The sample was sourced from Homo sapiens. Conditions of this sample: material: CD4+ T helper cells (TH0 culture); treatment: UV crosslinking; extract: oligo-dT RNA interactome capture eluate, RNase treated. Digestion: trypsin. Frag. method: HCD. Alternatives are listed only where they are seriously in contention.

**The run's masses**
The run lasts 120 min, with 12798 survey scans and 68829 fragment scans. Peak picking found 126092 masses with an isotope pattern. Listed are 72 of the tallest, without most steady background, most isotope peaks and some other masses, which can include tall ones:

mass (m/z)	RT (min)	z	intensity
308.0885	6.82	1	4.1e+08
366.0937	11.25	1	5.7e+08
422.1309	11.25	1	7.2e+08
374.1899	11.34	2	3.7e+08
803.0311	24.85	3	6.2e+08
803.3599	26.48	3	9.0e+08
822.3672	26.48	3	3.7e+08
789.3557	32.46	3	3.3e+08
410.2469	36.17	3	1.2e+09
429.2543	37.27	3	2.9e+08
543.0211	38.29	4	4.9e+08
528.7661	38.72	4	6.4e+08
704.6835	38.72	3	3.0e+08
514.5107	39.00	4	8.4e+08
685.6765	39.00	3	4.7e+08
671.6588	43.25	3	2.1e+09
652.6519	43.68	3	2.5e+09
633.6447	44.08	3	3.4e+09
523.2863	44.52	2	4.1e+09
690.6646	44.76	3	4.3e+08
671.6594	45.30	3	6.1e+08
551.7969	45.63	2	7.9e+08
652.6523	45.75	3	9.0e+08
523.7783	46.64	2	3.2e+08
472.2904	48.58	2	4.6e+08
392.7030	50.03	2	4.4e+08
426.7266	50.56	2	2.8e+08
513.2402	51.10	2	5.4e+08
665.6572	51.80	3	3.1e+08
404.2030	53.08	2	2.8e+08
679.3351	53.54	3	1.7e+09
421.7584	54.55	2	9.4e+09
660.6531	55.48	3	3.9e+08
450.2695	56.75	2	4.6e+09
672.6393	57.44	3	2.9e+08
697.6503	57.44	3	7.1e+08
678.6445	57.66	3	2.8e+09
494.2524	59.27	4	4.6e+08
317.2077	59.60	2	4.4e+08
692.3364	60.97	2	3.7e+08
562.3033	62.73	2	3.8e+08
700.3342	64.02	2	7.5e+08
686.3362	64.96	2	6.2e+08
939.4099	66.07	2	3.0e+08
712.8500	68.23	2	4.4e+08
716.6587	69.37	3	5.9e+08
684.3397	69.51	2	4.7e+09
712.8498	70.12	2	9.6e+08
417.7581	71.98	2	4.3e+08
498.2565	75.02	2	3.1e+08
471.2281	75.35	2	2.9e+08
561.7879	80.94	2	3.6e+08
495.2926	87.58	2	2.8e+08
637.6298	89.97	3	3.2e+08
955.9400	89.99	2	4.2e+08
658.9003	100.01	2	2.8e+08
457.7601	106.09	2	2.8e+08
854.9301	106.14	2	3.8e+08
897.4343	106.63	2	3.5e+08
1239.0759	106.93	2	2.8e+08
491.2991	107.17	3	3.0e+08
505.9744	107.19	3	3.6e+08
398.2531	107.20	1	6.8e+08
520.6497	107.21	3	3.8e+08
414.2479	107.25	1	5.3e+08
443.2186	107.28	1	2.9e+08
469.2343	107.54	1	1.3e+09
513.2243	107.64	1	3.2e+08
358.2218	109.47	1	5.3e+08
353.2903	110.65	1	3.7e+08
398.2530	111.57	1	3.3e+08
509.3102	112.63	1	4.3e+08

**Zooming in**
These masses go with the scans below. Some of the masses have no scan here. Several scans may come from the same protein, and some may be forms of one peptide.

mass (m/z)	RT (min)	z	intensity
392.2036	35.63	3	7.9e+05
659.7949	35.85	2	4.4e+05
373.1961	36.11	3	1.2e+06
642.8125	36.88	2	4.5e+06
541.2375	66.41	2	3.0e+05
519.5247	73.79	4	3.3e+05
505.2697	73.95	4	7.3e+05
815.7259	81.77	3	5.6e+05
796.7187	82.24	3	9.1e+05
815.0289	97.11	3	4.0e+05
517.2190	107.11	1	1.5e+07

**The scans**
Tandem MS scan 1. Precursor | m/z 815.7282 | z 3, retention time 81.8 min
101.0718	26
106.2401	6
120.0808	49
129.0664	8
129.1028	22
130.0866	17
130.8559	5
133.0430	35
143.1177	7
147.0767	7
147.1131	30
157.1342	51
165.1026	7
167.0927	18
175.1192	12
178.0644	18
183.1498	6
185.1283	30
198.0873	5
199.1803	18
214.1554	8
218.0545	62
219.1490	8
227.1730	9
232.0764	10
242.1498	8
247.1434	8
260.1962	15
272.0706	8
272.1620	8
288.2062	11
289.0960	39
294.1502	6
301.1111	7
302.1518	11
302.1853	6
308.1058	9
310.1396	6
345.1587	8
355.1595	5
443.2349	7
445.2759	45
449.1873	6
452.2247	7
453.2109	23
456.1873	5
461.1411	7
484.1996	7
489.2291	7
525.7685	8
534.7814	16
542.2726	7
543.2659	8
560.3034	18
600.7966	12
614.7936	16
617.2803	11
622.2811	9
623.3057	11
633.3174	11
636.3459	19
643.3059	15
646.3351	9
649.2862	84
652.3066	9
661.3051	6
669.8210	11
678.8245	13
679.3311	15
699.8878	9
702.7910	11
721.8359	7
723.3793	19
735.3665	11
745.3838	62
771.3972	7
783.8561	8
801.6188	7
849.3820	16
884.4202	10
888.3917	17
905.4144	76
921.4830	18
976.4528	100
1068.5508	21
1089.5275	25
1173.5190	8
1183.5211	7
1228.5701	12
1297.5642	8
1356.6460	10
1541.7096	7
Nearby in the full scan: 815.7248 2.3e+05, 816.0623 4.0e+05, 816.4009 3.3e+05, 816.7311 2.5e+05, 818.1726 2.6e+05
Peak assignments: 147.1131 y1, 260.1962 y2, 445.2759 y4, 560.3034 y5, 745.3838 y7, 905.4144 y8, 453.2109 y8++, 976.4528 y9, 1089.5275 y10, 185.1283 b2, 272.1620 b3, 636.3459 b6, 723.3793 b7, 921.4830 b9, 1068.5508 b10, 534.7814 b10++, 1228.5701 b11, 614.7936 b11++, 1356.6460 b12, 678.8245 b12++, 735.3665 b13++, 129.1028 y1-H2O, 130.0866 y1-NH3, 888.3917 y8-NH3, 600.7966 y11-NH3++, 525.7685 b10-H2O++, 669.8210 b12-H2O++, 157.1342 a2, 214.1554 int QL-CO, 232.0764 int AC[Carbamidomethyl], 242.1498 int QL, 289.0960 int C[Carbamidomethyl]Q, 308.1058 int FC[Carbamidomethyl], 345.1587 int LAC[Carbamidomethyl], 452.2247 int SAVH[Carbamidomethyl], 101.0718 imm Q, 120.0808 imm F, 133.0430 imm C(cam), 679.3311 b12++ iso1
Best candidate: ALSAVH[Carbamidomethyl]SPTFC[Carbamidomethyl]QLAC[Carbamidomethyl]GQDGQLK (0.70) / anything else (0.30)

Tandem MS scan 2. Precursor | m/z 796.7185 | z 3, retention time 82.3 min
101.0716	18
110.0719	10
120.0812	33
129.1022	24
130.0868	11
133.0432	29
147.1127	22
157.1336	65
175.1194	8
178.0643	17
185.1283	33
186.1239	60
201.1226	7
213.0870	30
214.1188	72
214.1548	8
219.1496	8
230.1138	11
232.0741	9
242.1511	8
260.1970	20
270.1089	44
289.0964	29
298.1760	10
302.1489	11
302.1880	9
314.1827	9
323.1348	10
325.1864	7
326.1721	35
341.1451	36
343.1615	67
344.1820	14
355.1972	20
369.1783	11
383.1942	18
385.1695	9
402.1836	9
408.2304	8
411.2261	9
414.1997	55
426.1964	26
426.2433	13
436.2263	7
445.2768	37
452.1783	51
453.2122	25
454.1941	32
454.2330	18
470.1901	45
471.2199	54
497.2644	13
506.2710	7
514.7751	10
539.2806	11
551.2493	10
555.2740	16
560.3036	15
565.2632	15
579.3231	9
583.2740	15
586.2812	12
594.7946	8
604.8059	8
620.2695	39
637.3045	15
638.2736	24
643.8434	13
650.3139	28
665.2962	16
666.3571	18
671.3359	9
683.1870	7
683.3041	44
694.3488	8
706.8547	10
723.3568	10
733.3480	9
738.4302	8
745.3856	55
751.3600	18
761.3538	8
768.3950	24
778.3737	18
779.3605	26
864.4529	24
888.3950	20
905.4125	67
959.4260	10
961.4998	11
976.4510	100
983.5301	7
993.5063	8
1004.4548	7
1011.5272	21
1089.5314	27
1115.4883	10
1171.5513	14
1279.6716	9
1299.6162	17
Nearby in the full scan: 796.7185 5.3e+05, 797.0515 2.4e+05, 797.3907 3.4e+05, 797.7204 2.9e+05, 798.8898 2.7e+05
Peak assignments: 147.1127 y1, 260.1970 y2, 445.2768 y4, 560.3036 y5, 745.3856 y7, 905.4125 y8, 453.2122 y8++, 976.4510 y9, 1089.5314 y10, 185.1283 b2, 579.3231 b6, 666.3571 b7, 864.4529 b9, 1011.5272 b10, 506.2710 b10++, 1171.5513 b11, 586.2812 b11++, 1299.6162 b12, 650.3139 b12++, 706.8547 b13++, 129.1022 y1-H2O, 130.0868 y1-NH3, 671.3359 y6-NH3, 888.3950 y8-NH3, 959.4260 y9-NH3, 325.1864 b4-H2O, 993.5063 b10-H2O, 497.2644 b10-H2O++, 157.1336 a2, 983.5301 a10, 289.0964 int AC[Carbamidomethyl]G, 402.1836 int C[Carbamidomethyl]QL, 414.1997 int DGQL, 101.0716 imm Q, 110.0719 imm H, 120.0812 imm F, 133.0432 imm C(cam)
Best candidate: ALSAVHSPTFC[Carbamidomethyl]QLAC[Carbamidomethyl]GQDGQLK (0.99)

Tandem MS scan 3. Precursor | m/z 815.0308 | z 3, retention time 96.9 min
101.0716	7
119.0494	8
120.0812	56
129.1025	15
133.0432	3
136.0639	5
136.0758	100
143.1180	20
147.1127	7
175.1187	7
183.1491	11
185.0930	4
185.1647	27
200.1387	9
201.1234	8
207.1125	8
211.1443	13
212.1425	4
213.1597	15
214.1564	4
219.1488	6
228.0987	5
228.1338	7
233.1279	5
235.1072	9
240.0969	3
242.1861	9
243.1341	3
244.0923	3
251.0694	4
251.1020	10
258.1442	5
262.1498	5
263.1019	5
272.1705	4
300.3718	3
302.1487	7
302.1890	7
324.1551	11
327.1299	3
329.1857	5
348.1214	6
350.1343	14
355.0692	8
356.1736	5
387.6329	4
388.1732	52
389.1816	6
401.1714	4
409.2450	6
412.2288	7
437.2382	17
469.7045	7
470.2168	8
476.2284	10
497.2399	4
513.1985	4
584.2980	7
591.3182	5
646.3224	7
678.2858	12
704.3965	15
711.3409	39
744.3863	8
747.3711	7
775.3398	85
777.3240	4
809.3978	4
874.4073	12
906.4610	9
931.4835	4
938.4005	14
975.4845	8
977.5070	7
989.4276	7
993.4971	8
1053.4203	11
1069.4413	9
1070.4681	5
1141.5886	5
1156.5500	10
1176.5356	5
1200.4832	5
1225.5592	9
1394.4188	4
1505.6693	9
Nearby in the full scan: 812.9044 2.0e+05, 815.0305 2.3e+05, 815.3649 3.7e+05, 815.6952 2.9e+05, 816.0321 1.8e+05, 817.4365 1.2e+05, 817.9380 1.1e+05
Peak assignments: 175.1187 y1, 272.1705 y2, 476.2284 y4, 678.2858 y6, 775.3398 y7, 388.1732 y7++, 938.4005 y8, 469.7045 y8++, 1053.4203 y9, 211.1443 b2, 437.2382 b4, 591.3182 b6, 704.3965 b7, 906.4610 b9, 993.4971 b10, 1156.5500 b11, 1505.6693 b14, 412.2288 y4-CH4SO, 711.3409 y7-CH4SO, 356.1736 y7-CH4SO++, 874.4073 y8-CH4SO, 989.4276 y9-CH4SO, 975.4845 b10-H2O, 1225.5592 b12-H2O, 183.1491 a2, 409.2450 a4, 185.0930 int PS, 201.1234 int LS, 207.1125 int SF-CO, 235.1072 int SF, 251.1020 int SY, 258.1442 int GLS, 263.1019 int FD, 324.1551 int PPE, 350.1343 int SFD, 513.1985 int YSFD, 120.0812 imm F, 136.0758 imm Y
Best candidate: LPPEPGLSDSYSFDYPSDM[Oxidation]GPR (0.99)

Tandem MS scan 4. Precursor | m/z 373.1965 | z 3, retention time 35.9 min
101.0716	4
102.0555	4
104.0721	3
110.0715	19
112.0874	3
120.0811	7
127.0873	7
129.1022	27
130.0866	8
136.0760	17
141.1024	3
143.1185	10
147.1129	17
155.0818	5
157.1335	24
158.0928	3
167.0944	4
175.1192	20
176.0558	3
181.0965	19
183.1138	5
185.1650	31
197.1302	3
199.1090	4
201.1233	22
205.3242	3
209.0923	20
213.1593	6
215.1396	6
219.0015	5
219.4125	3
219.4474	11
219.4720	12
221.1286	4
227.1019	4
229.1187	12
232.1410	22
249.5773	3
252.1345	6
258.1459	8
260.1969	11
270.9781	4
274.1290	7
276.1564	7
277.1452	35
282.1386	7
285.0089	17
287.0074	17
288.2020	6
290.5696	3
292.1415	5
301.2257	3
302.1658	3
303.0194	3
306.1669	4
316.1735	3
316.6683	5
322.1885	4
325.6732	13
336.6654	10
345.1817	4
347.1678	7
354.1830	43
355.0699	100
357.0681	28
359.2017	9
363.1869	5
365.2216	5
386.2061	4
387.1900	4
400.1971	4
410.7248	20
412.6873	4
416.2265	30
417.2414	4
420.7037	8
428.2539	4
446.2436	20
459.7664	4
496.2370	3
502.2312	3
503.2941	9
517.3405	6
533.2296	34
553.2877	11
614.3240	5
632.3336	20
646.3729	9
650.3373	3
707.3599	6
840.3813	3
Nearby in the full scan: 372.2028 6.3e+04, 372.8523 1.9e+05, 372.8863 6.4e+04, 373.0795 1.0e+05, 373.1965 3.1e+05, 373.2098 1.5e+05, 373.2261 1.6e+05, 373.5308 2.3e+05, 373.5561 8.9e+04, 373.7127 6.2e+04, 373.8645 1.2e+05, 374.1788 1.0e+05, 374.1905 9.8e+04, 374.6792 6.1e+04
Peak assignments: 175.1192 y1, 359.2017 y3, 416.2265 y4, 553.2877 y5, 277.1452 y5++, 650.3373 y6, 325.6732 y6++, 707.3599 y7, 354.1830 y7++, 410.7248 y8++, 446.2436 y9++, 227.1019 b2, 158.0928 y1-NH3, 632.3336 y6-H2O, 316.6683 y6-H2O++, 345.1817 y7-H2O++, 209.0923 b2-H2O, 102.0555 a1, 199.1090 a2, 292.1415 int GPH, 110.0715 imm H, 112.0874 imm R-NH3
Best candidate: EPALGPHGPSR (0.99)

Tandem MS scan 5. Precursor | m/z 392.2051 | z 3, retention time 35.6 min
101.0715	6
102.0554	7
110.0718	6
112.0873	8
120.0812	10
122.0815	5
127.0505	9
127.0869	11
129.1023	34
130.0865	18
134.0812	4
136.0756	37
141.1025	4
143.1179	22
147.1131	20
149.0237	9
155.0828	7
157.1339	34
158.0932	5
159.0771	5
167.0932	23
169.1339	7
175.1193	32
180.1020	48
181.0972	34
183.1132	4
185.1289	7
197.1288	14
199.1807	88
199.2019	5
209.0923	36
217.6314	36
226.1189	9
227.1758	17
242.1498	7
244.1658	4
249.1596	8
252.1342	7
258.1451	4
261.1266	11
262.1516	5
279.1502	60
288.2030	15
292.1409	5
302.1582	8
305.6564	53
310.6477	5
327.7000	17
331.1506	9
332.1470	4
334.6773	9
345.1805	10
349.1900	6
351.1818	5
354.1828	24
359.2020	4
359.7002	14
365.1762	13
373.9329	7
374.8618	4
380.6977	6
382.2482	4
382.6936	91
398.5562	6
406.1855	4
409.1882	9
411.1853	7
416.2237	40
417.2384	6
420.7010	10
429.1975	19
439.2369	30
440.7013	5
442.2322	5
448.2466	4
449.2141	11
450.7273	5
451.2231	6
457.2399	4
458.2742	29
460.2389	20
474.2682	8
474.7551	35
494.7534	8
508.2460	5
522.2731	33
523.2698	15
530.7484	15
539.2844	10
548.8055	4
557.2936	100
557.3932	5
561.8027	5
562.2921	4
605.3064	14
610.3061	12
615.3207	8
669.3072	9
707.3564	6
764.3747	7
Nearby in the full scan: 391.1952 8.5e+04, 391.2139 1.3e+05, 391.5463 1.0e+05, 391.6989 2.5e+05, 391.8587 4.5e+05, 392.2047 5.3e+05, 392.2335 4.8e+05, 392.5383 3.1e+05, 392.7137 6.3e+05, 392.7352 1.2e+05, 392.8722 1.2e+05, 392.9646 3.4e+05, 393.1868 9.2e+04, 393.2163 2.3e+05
Against scan 4, the neutral mass is about 57.03 Da heavier. The peaks in common include scan 4's y1, y3 and y4. Shifted by that mass, divided by the ion's charge: that scan's y5 to 610.3061, y5++ to 305.6564, y6 to 707.3564, y6++ to 354.1828, y7 to 764.3747.
Peak assignments: 175.1193 y1, 262.1516 y2, 359.2020 y3, 180.1020 y3++, 416.2237 y4, 610.3061 y5, 305.6564 y5++, 707.3564 y6, 354.1828 y6++, 764.3747 y7, 382.6936 y7++, 439.2369 y8++, 474.7551 y9++, 349.1900 y10+++, 158.0932 y1-NH3, 345.1805 y6-H2O++, 209.0923 b2-H2O, 102.0554 a1, 242.1498 int ALG, 406.1855 int GPH[Carbamidomethyl]G, 110.0718 imm H, 112.0873 imm R-NH3
Best candidate: EPALGPH[Carbamidomethyl]GPSR (0.90)

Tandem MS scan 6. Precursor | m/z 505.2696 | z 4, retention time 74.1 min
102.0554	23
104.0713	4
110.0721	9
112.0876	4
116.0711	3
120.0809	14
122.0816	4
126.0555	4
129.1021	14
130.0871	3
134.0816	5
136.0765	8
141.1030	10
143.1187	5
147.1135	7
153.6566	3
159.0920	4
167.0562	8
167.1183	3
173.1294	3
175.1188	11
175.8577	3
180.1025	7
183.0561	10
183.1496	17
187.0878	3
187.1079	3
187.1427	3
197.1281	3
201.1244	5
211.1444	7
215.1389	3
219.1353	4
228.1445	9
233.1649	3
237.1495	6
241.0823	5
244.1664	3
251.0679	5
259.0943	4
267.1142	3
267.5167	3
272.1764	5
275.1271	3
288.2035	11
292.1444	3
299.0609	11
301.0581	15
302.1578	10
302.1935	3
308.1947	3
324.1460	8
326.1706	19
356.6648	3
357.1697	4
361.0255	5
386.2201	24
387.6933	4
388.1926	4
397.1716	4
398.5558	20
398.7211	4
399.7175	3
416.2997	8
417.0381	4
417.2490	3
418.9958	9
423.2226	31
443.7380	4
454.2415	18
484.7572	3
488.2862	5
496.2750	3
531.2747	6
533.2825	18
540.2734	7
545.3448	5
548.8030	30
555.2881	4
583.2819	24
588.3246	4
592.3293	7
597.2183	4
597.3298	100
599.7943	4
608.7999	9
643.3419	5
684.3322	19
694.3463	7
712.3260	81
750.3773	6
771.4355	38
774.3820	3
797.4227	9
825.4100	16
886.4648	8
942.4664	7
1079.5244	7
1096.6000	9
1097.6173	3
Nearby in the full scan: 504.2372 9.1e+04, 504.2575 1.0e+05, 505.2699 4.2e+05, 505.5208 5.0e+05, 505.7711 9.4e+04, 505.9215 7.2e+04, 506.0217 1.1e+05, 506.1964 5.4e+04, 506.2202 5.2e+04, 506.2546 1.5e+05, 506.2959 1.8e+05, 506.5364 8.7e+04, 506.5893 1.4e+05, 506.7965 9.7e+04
Peak assignments: 147.1135 y1, 416.2997 y3, 545.3448 y4, 771.4355 y6, 386.2201 y6++, 886.4648 y7, 443.7380 y7++, 1096.6000 y9, 548.8030 y9++, 597.3298 y10++, 398.5558 y10+++, 228.1445 b2, 454.2415 b4, 583.2819 b5, 292.1444 b5++, 712.3260 b6, 356.6648 b6++, 825.4100 b7, 129.1021 y1-H2O, 130.0871 y1-NH3, 588.3246 y10-H2O++, 555.2881 a5, 684.3322 a6, 183.1496 int LP-CO, 211.1444 int LP, 241.0823 int EE-H2O, 259.0943 int EE, 308.1947 int LPP, 326.1706 int PLD, 423.2226 int PPLD, 102.0554 imm E, 112.0876 imm R-NH3
Best candidate: RAPEEELPPLDPEEIRK (0.99)

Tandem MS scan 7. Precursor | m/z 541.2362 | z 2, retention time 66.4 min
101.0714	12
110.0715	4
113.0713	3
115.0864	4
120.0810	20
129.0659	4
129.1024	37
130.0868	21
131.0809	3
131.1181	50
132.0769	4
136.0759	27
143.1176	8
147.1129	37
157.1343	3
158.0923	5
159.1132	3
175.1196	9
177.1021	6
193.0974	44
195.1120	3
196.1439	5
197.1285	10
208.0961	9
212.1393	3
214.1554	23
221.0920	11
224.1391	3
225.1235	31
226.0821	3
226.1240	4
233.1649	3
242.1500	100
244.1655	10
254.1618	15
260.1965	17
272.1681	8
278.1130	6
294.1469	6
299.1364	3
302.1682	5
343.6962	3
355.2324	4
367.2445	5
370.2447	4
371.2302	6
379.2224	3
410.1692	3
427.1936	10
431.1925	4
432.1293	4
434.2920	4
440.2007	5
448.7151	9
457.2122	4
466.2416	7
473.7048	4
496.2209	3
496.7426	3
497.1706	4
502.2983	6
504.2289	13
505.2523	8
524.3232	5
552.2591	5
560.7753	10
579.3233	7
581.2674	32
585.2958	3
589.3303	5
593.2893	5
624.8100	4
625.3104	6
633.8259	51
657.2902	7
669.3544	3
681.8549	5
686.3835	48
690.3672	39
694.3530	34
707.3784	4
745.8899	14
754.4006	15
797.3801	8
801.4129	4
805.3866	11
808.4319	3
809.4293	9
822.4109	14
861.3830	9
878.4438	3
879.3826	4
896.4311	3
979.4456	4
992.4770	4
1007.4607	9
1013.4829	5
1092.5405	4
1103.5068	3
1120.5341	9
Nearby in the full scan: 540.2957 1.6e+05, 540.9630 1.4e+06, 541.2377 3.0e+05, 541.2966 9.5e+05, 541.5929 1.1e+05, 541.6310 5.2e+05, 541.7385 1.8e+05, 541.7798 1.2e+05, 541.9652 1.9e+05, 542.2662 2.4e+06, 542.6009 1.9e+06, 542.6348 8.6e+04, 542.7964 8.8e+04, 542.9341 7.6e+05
Peak assignments: 147.1129 y1, 294.1469 y2, 457.2122 y3, 657.2902 y5, 861.3830 y7, 431.1925 y7++, 221.0920 b2, 278.1130 b3, 496.2209 b5, 129.1024 y1-H2O, 130.0868 y1-NH3, 593.2893 y5-CH4SO, 797.3801 y7-CH4SO, 193.0974 a2, 120.0810 imm F, 136.0759 imm Y
Best candidate: GYGFAEYM[Oxidation]K (0.99)
Probable co-eluting peptide: IQIPRPDDPSNQIK, charge 3, m/z 540.96; its peaks: 242.1500 b2, 260.1965 y2, 355.2324 b3, 502.2983 y4, 589.3303 y5, 686.3835 y6, 801.4129 y7, 1013.4829 y9

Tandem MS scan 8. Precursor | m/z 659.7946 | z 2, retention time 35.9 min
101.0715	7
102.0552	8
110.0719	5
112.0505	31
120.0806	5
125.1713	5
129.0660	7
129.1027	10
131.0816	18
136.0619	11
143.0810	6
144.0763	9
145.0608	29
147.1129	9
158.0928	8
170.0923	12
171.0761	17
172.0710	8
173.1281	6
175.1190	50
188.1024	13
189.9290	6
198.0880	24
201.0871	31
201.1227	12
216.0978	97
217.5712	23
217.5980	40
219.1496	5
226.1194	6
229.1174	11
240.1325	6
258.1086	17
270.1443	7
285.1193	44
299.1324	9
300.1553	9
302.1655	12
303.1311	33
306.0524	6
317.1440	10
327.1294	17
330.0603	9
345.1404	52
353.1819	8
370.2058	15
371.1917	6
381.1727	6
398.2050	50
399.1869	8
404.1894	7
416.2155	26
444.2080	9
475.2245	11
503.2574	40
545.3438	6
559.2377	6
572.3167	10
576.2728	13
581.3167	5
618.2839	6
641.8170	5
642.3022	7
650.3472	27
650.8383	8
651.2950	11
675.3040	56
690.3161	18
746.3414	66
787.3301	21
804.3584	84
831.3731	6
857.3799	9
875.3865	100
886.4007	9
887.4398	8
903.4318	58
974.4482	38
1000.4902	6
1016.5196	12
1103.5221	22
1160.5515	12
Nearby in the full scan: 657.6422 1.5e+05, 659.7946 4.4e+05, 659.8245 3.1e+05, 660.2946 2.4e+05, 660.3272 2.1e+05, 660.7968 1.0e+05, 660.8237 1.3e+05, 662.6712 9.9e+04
Peak assignments: 175.1190 y1, 503.2574 y4, 618.2839 y5, 675.3040 y6, 746.3414 y7, 875.3865 y8, 974.4482 y9, 145.0608 b2, 216.0978 b3, 345.1404 b4, 444.2080 b5, 158.0928 y1-NH3, 857.3799 y8-H2O, 198.0880 b3-H2O, 327.1294 b4-H2O, 188.1024 a3, 317.1440 a4, 416.2155 a5, 258.1086 int GAE, 300.1553 int AEV, 102.0552 imm E
Best candidate: SGAEVEAGDAAE[Carbamidomethyl]R (0.70) / anything else (0.30)

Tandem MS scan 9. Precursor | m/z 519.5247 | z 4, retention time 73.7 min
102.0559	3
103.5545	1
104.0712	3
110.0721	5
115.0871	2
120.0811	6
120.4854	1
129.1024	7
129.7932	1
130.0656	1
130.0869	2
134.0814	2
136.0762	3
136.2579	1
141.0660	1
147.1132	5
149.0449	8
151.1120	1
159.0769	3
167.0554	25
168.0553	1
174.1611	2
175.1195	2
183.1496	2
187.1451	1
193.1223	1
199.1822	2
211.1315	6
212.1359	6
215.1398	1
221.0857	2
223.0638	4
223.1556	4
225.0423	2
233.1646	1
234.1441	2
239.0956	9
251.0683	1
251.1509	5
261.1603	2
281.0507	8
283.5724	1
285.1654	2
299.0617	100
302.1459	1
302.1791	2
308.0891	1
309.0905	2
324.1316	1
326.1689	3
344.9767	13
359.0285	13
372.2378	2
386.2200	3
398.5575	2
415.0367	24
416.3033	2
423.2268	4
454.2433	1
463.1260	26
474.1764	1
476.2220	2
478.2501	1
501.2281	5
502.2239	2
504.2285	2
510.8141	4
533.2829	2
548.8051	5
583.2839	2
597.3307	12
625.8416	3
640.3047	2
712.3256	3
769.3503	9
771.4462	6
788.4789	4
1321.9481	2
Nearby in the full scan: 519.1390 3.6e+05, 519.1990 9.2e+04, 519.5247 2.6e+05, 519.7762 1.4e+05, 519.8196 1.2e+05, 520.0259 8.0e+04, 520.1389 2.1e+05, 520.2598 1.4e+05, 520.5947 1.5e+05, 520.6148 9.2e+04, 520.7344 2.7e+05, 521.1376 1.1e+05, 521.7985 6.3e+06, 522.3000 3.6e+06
Peak assignments: 147.1132 y1, 416.3033 y3, 771.4462 y6, 386.2200 y6++, 548.8051 y9++, 597.3307 y10++, 398.5575 y10+++, 285.1654 b2, 640.3047 b5, 769.3503 b6, 129.1024 y1-H2O, 130.0869 y1-NH3, 134.0814 b2-H2O++, 102.0559 imm E
Best candidate: [Carbamidomethyl]-RAPEEELPPLDPEEIRK (0.20) / RAPEEE[Carbamidomethyl]LPPLDPEEIRK (0.10) / RAPEE[Carbamidomethyl]ELPPLDPEEIRK (0.05) / anything else (0.65)

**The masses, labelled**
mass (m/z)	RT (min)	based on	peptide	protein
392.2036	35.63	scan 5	EPALGPH[Carbamidomethyl]GPSR	RAVER1
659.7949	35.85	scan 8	SGAEVEAGDAAE[Carbamidomethyl]R (uncertain)	RAVER1 (or a close relative), if the peptide is right
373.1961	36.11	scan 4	EPALGPHGPSR	RAVER1
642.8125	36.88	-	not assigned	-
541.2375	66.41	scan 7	GYGFAEYM[Oxidation]K	RAVER1 (or a close relative)
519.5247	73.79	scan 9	[Carbamidomethyl]-RAPEEELPPLDPEEIRK (only a guess)	RAVER1 (or a close relative), if the peptide is right
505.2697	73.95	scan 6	RAPEEELPPLDPEEIRK	RAVER1 (or a close relative)
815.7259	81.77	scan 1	ALSAVH[Carbamidomethyl]SPTFC[Carbamidomethyl]QLAC[Carbamidomethyl]GQDGQLK (uncertain)	RAVER1 (or a close relative), if the peptide is right
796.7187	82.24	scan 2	ALSAVHSPTFC[Carbamidomethyl]QLAC[Carbamidomethyl]GQDGQLK	RAVER1 (or a close relative)
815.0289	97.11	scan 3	LPPEPGLSDSYSFDYPSDM[Oxidation]GPR	RAVER1
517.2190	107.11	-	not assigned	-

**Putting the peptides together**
- Scans 2, 3, 4, 5, 6 and 7: 5 peptides of Isoform 2 of Ribonucleoprotein PTB-binding 1 (RAVER1, Q8IY67-2). These scans cover residues 30-46, 174-182, 241-262, 574-595 and 603-613 of its 739 residues. 3 of the peptides could also come from a close relative. Scans 1, 8 and 9 may belong here too.